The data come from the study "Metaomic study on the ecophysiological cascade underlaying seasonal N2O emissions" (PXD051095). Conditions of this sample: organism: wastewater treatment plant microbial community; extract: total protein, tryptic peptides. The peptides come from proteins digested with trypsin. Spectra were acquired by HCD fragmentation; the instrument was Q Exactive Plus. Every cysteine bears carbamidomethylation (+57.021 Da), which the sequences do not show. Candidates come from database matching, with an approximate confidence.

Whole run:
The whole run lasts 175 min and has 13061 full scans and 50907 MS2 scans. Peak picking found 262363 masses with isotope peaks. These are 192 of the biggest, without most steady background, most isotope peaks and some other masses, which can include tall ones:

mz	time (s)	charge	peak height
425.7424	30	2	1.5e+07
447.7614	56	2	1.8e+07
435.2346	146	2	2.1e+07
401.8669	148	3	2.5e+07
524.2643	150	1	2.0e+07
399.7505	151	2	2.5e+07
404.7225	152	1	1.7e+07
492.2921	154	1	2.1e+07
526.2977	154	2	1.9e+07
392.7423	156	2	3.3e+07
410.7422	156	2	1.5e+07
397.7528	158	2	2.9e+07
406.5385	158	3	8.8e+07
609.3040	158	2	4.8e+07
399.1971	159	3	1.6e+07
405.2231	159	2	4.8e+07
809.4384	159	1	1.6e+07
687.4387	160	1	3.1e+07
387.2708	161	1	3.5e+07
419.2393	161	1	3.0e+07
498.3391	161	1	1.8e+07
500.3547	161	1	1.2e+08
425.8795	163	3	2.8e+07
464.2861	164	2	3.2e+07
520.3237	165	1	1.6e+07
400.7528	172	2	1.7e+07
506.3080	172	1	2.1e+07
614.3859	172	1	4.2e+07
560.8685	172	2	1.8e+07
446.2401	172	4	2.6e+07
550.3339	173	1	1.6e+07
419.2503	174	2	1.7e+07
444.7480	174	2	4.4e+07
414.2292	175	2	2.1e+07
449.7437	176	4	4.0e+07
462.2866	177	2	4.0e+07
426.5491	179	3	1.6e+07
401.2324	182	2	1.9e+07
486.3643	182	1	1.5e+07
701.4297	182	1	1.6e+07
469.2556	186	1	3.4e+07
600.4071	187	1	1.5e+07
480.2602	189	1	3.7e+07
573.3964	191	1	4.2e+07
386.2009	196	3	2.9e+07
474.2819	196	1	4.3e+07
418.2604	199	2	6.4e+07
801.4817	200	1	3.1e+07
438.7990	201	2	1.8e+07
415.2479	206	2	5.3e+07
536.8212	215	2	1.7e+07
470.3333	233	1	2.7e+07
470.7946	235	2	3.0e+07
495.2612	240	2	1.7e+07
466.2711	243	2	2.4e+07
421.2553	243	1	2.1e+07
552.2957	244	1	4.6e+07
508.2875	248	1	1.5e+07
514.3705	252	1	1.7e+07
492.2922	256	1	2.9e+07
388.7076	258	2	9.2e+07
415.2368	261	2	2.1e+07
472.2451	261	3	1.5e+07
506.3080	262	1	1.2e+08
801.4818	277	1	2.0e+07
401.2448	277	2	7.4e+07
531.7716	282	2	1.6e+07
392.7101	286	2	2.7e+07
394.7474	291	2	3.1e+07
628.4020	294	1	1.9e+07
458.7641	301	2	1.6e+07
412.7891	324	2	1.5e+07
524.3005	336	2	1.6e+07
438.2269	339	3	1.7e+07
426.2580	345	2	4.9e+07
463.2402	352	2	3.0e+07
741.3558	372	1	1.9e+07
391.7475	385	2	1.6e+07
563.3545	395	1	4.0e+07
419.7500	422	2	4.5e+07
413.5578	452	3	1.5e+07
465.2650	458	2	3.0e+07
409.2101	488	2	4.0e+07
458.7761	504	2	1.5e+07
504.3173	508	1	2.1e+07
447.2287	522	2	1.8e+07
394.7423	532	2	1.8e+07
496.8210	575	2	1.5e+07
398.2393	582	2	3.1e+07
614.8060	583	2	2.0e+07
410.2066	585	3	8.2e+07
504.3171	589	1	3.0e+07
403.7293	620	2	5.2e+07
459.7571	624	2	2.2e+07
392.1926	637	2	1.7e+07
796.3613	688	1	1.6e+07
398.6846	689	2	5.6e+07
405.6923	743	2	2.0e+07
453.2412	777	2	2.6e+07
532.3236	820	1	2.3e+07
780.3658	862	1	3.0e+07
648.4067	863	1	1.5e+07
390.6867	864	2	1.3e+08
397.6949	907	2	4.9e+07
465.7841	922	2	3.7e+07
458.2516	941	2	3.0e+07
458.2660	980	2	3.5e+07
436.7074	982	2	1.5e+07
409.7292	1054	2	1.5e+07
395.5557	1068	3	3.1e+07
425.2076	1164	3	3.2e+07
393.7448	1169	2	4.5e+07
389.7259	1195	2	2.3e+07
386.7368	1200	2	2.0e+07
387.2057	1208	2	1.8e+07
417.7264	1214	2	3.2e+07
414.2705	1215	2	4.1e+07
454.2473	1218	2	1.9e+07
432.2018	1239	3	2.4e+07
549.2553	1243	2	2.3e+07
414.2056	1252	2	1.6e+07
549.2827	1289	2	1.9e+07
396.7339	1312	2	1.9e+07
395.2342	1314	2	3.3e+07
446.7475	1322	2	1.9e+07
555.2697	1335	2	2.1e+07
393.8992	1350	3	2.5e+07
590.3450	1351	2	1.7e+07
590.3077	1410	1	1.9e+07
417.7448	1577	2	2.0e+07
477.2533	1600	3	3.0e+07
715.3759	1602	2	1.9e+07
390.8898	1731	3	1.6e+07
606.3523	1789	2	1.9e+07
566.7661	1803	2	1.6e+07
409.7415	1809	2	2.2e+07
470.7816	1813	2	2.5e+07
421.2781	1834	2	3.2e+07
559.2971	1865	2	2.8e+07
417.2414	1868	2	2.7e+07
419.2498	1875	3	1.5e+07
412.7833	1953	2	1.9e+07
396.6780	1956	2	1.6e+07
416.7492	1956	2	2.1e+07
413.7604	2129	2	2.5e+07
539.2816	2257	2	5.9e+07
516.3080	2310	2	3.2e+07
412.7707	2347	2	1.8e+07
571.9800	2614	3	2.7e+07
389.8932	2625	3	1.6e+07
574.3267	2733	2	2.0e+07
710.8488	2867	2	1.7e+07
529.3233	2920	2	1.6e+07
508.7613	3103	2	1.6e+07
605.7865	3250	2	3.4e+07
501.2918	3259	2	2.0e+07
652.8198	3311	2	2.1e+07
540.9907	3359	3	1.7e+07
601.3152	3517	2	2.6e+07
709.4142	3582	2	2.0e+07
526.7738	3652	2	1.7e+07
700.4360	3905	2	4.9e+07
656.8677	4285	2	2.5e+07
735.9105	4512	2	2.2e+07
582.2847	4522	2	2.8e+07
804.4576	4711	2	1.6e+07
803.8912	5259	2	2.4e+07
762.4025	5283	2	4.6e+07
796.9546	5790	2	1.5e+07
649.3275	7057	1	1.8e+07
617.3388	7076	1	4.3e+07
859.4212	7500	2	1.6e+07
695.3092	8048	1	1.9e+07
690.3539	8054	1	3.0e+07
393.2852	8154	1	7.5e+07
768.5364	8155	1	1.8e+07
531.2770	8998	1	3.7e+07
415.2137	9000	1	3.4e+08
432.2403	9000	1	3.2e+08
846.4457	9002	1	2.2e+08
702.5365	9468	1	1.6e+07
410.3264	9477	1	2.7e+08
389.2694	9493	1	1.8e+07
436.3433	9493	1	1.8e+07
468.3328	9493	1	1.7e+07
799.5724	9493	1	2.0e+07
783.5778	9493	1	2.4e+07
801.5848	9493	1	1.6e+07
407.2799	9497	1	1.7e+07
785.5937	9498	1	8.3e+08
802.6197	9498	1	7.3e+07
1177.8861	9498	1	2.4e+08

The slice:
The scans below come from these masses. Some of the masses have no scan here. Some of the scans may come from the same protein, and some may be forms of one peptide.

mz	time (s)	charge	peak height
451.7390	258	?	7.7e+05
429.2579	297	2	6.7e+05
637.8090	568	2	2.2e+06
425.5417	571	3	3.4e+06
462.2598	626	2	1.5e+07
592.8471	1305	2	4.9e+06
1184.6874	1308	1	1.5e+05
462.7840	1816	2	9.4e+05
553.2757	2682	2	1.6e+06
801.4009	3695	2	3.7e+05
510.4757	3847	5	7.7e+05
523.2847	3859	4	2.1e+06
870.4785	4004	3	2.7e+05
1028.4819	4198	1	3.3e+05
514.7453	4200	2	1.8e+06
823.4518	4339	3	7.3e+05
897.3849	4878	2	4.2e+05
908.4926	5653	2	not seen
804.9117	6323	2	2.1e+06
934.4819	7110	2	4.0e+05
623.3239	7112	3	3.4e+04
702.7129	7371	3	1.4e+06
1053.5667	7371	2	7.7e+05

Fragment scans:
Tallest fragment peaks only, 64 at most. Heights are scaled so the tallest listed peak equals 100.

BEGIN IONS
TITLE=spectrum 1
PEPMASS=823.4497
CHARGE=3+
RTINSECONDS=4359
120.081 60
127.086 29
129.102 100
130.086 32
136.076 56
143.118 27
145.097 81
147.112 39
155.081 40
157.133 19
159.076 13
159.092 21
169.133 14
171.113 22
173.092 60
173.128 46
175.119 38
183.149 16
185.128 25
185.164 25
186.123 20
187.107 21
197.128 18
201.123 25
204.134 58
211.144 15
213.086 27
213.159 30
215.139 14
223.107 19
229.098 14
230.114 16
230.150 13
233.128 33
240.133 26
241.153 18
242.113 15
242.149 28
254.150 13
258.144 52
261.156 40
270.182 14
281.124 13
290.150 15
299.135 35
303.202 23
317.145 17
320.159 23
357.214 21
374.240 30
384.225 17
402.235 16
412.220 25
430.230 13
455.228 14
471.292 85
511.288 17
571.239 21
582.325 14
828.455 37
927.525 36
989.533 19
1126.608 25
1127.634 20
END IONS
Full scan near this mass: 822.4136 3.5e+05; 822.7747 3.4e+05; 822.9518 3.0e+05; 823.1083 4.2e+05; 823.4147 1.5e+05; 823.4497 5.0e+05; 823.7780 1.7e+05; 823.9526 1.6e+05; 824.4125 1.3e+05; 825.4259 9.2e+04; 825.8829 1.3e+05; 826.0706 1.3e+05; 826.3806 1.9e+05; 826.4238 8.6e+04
Leading candidate: TASGIVIPDSAAEKPDQGEILAVGK isolated at M+2
Probability correct: 0.90
Other contenders: none found
Fragment annotation:
129.102,y1-H2O
130.086,y1-NH3
145.097,a2
147.112,y1
155.081,b2-H2O
173.092,b2
186.123,y2-H2O
187.107,y2-NH3
204.134,y2
230.114,int SAA
240.133,int SGI-H2O
242.113,b3-H2O
258.144,int SGI
270.182,int GIV
299.135,b4-H2O
303.202,y3
317.145,b4
357.214,y4-NH3
374.240,y4
402.235,a5
412.220,b5-H2O
430.230,b5
511.288,b6-H2O
1126.608,y11

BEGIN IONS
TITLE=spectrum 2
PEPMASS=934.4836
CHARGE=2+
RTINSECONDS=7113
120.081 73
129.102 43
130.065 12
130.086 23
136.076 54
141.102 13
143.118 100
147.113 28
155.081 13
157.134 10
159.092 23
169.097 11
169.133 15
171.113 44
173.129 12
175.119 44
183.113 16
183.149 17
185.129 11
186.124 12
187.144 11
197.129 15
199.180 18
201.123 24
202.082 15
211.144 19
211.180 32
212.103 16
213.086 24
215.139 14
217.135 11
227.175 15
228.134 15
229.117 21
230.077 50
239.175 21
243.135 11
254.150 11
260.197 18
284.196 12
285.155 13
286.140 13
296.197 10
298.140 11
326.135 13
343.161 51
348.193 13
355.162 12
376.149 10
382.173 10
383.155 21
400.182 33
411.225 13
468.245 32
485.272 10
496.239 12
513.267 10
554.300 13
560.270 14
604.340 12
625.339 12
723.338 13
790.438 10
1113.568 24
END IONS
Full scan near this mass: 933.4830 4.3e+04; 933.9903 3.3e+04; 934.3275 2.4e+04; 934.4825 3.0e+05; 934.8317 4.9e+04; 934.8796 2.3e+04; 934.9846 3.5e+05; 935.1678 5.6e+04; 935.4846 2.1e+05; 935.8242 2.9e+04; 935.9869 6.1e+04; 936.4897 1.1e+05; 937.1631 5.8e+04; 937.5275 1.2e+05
Leading candidate: GINDLLEPDYLAYMLK
Probability correct: 0.99
Other contenders: none found
Fragment annotation:
129.102,y1-H2O
130.086,y1-NH3
136.076,imm Y
143.118,a2
147.113,y1
171.113,b2
260.197,y2
285.155,b3
343.161,int IND
348.193,int YLA
376.149,int PDY
382.173,b4-H2O
383.155,b4-NH3
400.182,b4
485.272,a5
496.239,b5-NH3
513.267,b5
554.300,y4
560.270,int PDYLA
625.339,y5
723.338,int PDYLAY
1113.568,y9

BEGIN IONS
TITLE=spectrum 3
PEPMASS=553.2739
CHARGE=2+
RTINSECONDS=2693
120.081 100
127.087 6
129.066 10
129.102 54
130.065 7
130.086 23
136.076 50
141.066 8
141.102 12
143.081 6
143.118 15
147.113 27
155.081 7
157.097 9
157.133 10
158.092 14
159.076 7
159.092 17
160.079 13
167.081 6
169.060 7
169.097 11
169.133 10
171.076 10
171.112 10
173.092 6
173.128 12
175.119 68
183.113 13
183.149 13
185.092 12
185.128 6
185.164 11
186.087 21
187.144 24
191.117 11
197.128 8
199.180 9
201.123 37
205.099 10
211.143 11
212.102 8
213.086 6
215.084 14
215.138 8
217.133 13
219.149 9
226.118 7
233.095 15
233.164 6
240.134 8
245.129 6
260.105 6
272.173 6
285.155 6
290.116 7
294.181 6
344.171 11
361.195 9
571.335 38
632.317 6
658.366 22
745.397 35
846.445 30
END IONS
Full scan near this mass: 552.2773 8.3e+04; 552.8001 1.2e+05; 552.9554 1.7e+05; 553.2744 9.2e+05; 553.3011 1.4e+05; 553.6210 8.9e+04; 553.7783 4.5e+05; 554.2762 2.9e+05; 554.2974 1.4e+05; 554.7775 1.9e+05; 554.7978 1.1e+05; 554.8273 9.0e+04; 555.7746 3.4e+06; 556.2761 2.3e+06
Leading candidate: AGMTSSPIWR
Probability correct: 0.99
Other contenders: none found
Fragment annotation:
129.066,b2
158.092,y1-NH3
159.092,imm W
175.119,y1
260.105,b3
290.116,int GMT
344.171,y2-NH3
361.195,y2
571.335,y4
658.366,y5
745.397,y6
846.445,y7

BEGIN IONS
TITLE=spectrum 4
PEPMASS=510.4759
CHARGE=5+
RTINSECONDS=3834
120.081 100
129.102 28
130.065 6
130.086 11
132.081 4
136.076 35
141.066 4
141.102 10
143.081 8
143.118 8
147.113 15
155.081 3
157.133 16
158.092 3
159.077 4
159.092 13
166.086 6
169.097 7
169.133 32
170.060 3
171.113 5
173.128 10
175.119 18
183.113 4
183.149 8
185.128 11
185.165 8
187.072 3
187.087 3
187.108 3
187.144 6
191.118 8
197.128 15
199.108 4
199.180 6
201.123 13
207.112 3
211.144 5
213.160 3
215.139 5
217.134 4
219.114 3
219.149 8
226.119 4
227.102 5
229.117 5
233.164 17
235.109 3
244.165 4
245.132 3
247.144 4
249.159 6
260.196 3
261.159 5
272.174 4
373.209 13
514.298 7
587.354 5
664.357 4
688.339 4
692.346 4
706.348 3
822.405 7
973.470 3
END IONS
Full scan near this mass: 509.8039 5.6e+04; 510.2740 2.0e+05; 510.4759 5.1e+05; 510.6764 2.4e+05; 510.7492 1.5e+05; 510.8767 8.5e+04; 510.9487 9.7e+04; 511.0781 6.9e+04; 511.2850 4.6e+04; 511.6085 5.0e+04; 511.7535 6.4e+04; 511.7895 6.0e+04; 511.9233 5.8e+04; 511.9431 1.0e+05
Leading candidate: VSDRFTIAAAFGNVHGVYKPGNVK isolated at M+1
Probability correct: 0.60
Other contenders: none of these [0.40]
Fragment annotation:
120.081,imm F
129.102,y1-H2O
130.086,y1-NH3
136.076,imm Y
147.113,y1
169.097,b2-H2O
187.108,b2
514.298,y5
688.339,b6-H2O
706.348,b6

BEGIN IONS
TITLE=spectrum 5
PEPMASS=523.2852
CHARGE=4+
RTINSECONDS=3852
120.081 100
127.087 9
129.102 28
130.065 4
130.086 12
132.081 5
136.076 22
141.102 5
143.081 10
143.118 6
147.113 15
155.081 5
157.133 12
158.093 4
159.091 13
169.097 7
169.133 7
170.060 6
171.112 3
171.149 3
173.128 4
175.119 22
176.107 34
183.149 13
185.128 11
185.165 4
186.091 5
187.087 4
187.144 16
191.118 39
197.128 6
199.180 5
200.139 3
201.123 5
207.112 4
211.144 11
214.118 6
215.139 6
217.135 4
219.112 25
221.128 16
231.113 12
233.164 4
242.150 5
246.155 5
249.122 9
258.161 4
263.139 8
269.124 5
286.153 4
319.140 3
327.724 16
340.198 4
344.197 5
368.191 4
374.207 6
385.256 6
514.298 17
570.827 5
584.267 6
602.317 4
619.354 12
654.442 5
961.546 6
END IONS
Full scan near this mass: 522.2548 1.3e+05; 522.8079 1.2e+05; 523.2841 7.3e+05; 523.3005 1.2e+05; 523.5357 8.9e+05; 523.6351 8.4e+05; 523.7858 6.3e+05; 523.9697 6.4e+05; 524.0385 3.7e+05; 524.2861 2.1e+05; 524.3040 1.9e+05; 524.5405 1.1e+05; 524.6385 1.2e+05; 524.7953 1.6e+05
Leading candidate: FTIAAAFGNVHGVYKPGNVK
Probability correct: 0.60
Other contenders: none of these [0.40]
Fragment annotation:
120.081,imm F
129.102,y1-H2O
130.086,y1-NH3
136.076,imm Y
147.113,y1
214.118,int AAA
221.128,a2
231.113,b2-H2O
249.122,b2
269.124,int PGN
319.140,int FGN
344.197,b3-H2O
368.191,int PGNV
514.298,y5
961.546,y9

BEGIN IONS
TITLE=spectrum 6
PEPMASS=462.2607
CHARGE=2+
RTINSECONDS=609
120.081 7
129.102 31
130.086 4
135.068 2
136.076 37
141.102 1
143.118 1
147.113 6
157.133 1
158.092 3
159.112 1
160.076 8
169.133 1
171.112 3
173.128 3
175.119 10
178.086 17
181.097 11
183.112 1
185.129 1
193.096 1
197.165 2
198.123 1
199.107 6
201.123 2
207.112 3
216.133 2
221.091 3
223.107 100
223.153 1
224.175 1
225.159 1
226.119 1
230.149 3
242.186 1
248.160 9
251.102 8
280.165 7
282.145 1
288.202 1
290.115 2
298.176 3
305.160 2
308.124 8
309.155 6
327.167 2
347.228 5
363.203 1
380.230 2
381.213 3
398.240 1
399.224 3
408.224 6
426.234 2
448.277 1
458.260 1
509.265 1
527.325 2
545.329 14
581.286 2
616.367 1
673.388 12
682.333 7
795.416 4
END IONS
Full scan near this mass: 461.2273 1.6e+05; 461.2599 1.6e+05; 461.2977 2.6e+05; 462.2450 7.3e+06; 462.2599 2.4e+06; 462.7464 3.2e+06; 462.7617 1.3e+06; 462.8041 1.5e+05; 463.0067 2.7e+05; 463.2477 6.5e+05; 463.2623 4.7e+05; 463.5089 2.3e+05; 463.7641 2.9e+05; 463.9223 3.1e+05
Leading candidate: KLTGMAFR
Probability correct: 0.80
Other contenders: none of these [0.20]
Fragment annotation:
120.081,imm F
158.092,y1-NH3
175.119,y1
224.175,b2-H2O
225.159,b2-NH3
242.186,b2
305.160,y2-NH3
581.286,y5
682.333,y6
795.416,y7

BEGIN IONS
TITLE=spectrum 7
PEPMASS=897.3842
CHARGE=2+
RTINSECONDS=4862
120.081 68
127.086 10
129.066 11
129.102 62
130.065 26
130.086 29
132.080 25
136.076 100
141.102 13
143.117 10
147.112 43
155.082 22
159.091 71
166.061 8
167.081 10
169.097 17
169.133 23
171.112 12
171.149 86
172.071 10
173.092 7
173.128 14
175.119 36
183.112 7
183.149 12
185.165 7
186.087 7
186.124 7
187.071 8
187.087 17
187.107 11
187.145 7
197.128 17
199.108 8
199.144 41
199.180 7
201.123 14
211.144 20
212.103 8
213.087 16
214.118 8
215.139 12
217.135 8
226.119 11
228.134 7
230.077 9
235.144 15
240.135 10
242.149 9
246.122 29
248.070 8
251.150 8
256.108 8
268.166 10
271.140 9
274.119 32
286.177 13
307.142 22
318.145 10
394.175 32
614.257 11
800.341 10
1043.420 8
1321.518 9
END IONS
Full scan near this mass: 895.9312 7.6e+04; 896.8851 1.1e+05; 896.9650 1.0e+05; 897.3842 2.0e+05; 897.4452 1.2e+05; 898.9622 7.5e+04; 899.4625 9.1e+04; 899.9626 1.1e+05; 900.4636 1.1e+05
Leading candidate: VVSWYDNEWGYSCK isolated at M+1
Probability correct: 0.99
Other contenders: none found
Fragment annotation:
129.102,y1-H2O
130.086,y1-NH3
136.076,imm Y
147.112,y1
159.091,imm W
171.149,a2
199.144,b2
268.166,b3-H2O
286.177,b3
307.142,y2
394.175,y3
614.257,y5
800.341,y6
1043.420,y8
1321.518,y10

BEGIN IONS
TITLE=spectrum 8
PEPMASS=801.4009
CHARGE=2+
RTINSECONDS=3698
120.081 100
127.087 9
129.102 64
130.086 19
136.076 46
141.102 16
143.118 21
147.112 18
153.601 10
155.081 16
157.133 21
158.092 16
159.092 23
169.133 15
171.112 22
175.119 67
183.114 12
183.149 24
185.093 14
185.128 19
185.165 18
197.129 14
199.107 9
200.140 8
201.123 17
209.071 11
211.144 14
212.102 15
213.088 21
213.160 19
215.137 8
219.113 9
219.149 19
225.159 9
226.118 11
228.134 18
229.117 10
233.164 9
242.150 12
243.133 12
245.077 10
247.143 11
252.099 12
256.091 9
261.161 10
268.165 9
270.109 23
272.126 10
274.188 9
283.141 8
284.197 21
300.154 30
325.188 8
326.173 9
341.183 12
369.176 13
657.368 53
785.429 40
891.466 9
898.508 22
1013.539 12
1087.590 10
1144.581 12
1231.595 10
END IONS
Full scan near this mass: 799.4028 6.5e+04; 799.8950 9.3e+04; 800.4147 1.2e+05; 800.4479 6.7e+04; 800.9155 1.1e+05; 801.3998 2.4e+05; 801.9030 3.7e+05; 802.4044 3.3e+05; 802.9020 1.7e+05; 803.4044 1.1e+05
Leading candidate: LADASMDLGAPGSQLR
Probability correct: 0.99
Other contenders: none found
Fragment annotation:
157.133,a2
158.092,y1-NH3
175.119,y1
185.128,b2
226.118,int GAP
242.150,int LGA
283.141,int GAPG
300.154,b3
657.368,y6
785.429,y8
898.508,y9
1013.539,y10
1144.581,y11
1231.595,y12

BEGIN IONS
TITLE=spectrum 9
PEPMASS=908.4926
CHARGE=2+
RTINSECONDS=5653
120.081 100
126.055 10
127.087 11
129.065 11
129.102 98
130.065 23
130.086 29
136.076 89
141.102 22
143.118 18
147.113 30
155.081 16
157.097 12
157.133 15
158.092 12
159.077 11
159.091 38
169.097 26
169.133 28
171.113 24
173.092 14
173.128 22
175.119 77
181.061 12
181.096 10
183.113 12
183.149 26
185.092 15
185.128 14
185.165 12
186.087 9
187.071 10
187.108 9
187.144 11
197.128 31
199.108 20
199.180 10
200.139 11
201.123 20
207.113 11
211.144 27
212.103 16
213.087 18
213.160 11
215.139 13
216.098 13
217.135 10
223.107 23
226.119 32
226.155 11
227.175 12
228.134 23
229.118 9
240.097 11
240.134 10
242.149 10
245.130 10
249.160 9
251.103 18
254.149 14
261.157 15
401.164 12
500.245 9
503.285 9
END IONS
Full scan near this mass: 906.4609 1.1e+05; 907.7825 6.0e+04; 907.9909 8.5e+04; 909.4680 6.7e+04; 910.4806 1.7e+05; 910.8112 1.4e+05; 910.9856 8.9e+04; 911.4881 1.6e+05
Leading candidate: VPTSDVSVVDLTVELNK isolated at M+1
Probability correct: 0.45
Other contenders: none of these [0.55]
Fragment annotation:
129.102,y1-H2O
130.086,y1-NH3
147.113,y1
169.133,a2
197.128,b2
261.157,y2
500.245,b5
503.285,y4

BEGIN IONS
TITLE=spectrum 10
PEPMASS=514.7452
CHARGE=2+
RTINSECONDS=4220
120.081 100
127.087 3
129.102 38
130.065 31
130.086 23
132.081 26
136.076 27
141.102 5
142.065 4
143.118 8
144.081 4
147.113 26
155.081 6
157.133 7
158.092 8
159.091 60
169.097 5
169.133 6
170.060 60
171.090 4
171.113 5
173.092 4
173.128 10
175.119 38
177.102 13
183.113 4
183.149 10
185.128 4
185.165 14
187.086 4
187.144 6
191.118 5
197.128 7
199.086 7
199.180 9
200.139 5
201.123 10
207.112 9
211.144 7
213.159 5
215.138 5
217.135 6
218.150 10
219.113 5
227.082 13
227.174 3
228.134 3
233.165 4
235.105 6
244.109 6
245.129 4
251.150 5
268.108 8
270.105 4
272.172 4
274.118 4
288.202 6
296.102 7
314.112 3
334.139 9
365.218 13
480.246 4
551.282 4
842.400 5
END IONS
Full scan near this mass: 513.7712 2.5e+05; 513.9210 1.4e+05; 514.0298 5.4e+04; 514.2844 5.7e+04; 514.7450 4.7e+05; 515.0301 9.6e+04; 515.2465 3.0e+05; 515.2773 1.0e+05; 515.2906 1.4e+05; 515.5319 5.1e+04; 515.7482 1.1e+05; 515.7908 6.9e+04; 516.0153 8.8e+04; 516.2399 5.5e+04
Leading candidate: WGSFADFAK
Probability correct: 0.99
Other contenders: none found
Fragment annotation:
120.081,imm F
129.102,y1-H2O
130.086,y1-NH3
147.113,y1
159.091,imm W
200.139,y2-H2O
201.123,y2-NH3
218.150,y2
244.109,b2
334.139,int FAD
365.218,y3
480.246,y4
551.282,y5
842.400,y8

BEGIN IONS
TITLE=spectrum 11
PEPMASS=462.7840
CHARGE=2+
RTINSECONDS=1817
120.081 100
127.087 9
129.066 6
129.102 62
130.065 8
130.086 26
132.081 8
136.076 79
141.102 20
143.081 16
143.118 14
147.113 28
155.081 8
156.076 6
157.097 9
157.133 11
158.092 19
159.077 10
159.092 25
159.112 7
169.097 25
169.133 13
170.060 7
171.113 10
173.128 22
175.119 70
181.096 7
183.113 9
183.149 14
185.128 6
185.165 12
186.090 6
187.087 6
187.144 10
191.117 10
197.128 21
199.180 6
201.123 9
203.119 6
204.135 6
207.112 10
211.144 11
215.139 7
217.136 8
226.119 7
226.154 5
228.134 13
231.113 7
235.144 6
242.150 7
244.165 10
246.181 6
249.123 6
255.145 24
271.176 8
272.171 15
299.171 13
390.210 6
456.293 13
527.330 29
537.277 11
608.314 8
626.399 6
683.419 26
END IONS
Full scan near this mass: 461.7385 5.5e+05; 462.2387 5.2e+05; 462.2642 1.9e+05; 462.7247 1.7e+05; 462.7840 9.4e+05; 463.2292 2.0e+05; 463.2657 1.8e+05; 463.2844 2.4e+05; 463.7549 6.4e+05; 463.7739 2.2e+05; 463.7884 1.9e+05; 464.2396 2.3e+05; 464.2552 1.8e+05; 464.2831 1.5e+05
Leading candidate: AAVGVAALPR
Probability correct: 0.99
Other contenders: none found
Fragment annotation:
143.081,b2
158.092,y1-NH3
175.119,y1
228.134,int AVG
242.150,b3
255.145,y2-NH3
271.176,a4
272.171,y2
299.171,b4
456.293,y4
527.330,y5
626.399,y6
683.419,y7

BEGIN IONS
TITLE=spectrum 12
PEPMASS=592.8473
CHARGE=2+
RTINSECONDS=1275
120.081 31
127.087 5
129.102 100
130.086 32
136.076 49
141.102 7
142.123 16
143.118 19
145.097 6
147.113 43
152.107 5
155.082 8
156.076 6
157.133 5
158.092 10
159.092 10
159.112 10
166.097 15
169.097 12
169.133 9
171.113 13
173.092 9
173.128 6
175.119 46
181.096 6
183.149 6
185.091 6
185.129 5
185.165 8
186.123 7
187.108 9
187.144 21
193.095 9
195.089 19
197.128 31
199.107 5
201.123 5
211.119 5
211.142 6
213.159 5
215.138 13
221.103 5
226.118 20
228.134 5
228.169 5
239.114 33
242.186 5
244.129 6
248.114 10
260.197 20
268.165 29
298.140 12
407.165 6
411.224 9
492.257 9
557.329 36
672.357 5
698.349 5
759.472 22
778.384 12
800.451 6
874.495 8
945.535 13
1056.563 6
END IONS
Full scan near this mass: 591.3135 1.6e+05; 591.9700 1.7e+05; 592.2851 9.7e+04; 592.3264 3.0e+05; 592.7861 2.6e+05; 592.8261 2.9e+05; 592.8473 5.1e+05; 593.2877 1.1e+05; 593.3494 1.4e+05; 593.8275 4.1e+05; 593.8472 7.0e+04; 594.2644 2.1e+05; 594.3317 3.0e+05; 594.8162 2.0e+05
Leading candidate: LTAVKDPAELK
Probability correct: 0.99
Other contenders: none found
Fragment annotation:
129.102,y1-H2O
130.086,y1-NH3
147.113,y1
187.144,a2
197.128,b2-H2O
215.138,b2
242.186,y2-H2O
260.197,y2
268.165,b3-H2O
298.140,int PAE
411.224,int PAEL
557.329,y5
672.357,y6
800.451,y7

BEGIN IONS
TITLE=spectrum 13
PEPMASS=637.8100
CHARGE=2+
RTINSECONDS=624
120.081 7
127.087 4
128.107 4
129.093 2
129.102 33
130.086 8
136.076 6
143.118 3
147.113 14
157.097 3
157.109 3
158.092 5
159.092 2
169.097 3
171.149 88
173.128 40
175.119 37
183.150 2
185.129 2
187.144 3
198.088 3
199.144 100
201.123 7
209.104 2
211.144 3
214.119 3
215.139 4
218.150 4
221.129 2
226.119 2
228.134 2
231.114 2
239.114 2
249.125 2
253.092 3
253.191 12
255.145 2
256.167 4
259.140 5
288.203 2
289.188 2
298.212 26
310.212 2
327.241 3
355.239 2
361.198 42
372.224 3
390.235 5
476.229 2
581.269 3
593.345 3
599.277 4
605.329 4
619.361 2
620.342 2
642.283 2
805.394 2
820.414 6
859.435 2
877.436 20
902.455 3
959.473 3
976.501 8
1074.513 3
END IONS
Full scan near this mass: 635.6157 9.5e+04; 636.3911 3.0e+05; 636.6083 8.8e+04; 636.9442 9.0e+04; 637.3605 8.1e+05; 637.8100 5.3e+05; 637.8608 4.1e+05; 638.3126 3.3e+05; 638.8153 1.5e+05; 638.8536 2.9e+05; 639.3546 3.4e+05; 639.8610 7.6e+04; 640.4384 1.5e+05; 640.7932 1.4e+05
Leading candidate: TVDGPSNKDWR
Probability correct: 0.98
Other contenders: none found
Fragment annotation:
157.109,y1-H2O
158.092,y1-NH3
159.092,imm W
173.128,a2
175.119,y1
201.123,b2
361.198,y2
476.229,y3
805.394,y6
902.455,y7
959.473,y8
1074.513,y9

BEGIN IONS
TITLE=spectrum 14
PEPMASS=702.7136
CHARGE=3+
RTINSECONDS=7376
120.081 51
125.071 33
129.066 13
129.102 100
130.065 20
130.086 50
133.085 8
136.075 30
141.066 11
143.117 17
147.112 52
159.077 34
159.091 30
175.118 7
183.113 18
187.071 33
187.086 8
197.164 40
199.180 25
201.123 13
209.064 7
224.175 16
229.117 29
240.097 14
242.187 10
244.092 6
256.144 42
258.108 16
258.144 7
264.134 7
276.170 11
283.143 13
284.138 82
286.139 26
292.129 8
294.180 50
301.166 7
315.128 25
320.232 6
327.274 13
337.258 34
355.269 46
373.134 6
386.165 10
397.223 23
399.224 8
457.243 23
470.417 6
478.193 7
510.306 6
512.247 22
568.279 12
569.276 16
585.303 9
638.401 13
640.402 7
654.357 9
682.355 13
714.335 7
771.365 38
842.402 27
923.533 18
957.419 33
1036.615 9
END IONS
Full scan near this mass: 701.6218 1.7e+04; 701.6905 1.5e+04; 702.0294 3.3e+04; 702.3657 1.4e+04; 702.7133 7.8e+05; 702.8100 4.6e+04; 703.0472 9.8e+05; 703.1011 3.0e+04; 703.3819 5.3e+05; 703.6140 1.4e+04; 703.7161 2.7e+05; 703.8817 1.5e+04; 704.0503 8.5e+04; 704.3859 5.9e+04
Leading candidate: KLLPWIDGLLDAGEQYFK
Probability correct: 0.99
Other contenders: none found
Fragment annotation:
120.081,imm F
129.066,int AG
129.102,y1-H2O
130.086,y1-NH3
136.075,imm Y
147.112,y1
159.077,int DA-CO
159.091,imm W
187.071,int DA
201.123,int ID-CO
224.175,b2-H2O
229.117,int ID
240.097,int EQ-H2O
242.187,b2
244.092,int DAG
256.144,int PW-CO
258.108,int EQ
264.134,int QY-CO
276.170,y2-H2O
284.138,int PW
286.139,int IDG
292.129,int QY
294.180,y2
315.128,int GEQ
327.274,a3
337.258,b3-H2O
355.269,b3
373.134,int DAGE
386.165,int AGEQ
397.223,int LPW
399.224,int IDGL
457.243,y3
478.193,int GEQY
510.306,int LLPW
512.247,int PWID
568.279,y4-NH3
585.303,y4
638.401,b5
682.355,int PWIDGL
771.365,y6
842.402,y7
923.533,b8
957.419,y8
1036.615,b9

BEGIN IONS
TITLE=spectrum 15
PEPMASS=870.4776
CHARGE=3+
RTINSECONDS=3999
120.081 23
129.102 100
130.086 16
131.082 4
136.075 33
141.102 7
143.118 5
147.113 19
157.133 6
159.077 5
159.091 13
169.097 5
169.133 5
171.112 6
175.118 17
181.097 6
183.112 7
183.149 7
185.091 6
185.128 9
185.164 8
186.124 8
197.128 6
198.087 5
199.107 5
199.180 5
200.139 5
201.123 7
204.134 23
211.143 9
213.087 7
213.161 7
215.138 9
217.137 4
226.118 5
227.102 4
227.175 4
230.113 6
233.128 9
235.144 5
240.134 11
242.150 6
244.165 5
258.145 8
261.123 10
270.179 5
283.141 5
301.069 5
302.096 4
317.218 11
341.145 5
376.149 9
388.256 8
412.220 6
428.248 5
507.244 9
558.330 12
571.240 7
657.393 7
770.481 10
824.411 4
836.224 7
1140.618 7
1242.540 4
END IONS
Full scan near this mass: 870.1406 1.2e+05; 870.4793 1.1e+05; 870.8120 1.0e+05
Leading candidate: KTASGIVIPDSAAEKPDQGEILAIGK isolated at M+1
Probability correct: 0.90
Other contenders: none found
Fragment annotation:
129.102,y1-H2O
130.086,y1-NH3
147.113,y1
186.124,y2-H2O
204.134,y2
317.218,y3
388.256,y4
558.330,b6
657.393,b7
770.481,b8
1140.618,b12

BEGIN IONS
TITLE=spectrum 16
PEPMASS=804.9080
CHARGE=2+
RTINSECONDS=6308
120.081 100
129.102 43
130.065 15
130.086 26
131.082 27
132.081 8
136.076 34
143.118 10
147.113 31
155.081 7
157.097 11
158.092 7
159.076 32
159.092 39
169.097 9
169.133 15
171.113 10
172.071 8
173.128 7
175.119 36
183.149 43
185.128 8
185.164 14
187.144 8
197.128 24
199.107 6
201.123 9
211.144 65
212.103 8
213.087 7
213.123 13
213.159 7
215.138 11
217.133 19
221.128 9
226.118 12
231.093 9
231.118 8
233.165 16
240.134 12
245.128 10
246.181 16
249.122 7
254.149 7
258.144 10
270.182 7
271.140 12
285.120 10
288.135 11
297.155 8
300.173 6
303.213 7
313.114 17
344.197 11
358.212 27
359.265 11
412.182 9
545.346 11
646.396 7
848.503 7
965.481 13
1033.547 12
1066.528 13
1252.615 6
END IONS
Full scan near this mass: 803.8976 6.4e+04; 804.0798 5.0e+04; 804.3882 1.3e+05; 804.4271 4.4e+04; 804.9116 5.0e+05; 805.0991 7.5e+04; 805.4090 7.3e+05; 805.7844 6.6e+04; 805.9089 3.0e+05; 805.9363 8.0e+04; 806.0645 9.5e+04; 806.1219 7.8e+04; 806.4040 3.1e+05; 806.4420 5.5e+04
Leading candidate: SAVGNFGSGWTWLVK
Probability correct: 0.99
Other contenders: none found
Fragment annotation:
120.081,imm F
129.102,y1-H2O
130.086,y1-NH3
131.082,a2
147.113,y1
159.076,b2
159.092,imm W
240.134,b3-H2O
246.181,y2
258.144,b3
271.140,int VGN
297.155,b4-H2O
359.265,y3
412.182,b5-NH3
545.346,y4
646.396,y5
1033.547,y9

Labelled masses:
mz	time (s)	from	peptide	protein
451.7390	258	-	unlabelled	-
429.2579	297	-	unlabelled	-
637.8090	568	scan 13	TVDGPSNKDWR	gap
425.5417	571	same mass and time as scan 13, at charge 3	TVDGPSNKDWR	gap
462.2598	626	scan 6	KLTGMAFR (uncertain)	gap, if the peptide is right
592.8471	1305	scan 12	LTAVKDPAELK	gap
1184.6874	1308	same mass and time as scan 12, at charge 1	LTAVKDPAELK	gap
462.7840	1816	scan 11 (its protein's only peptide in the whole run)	AAVGVAALPR	Reactive intermediate/imine deaminase (A0A6A7RWB9) (rests on one peptide)
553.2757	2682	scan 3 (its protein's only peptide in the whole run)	AGMTSSPIWR	rplD (rests on one peptide)
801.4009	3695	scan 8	LADASMDLGAPGSQLR	Putative Acyl-CoA dehydrogenase domain protein (R4Z1Q0)
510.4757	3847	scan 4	VSDRFTIAAAFGNVHGVYKPGNVK isolated at M+1 (uncertain)	Fructose-bisphosphate aldolase (A0A6A7RWX5), if the peptide is right
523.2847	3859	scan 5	FTIAAAFGNVHGVYKPGNVK (uncertain)	Fructose-bisphosphate aldolase (A0A6A7RWX5), if the peptide is right
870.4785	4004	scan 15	KTASGIVIPDSAAEKPDQGEILAIGK isolated at M+1	groES
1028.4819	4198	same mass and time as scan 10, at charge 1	WGSFADFAK	Superoxide dismutase (A0A5S4EMR0)
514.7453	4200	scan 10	WGSFADFAK	Superoxide dismutase (A0A5S4EMR0)
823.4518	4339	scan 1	TASGIVIPDSAAEKPDQGEILAVGK isolated at M+2	a variant or close relative of groES
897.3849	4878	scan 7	VVSWYDNEWGYSCK isolated at M+1	gap
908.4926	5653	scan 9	VPTSDVSVVDLTVELNK isolated at M+1 (only a guess)	gap, if the peptide is right
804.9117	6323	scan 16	SAVGNFGSGWTWLVK	a variant or close relative of Superoxide dismutase (A0A5S4EMR0)
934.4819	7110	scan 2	GINDLLEPDYLAYMLK	gap
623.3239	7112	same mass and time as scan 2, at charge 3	GINDLLEPDYLAYMLK	gap
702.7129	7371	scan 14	KLLPWIDGLLDAGEQYFK	Fructose-bisphosphate aldolase (A0A6A7RWX5)
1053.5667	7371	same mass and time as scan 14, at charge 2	KLLPWIDGLLDAGEQYFK	Fructose-bisphosphate aldolase (A0A6A7RWX5)

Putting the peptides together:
- Scans 1 and 15: 2 peptides of Co-chaperonin GroES (groES, A0A0S3AG00, Nitrosomonas ureae) or of its close relatives.
- Scans 2, 7, 12 and 13: 4 peptides of Glyceraldehyde-3-phosphate dehydrogenase (gap, A0ABX1TS48, Candidatus Accumulibacter). These scans cover residues 33-48, 76-86, 187-197 and 310-323 of its 333 residues. Scans 6 and 9 may belong here too.
- Scans 10 and 16: 2 peptides of Superoxide dismutase (ACCUM_4050, A0A5S4EMR0, Candidatus Accumulibacter) or of its close relatives.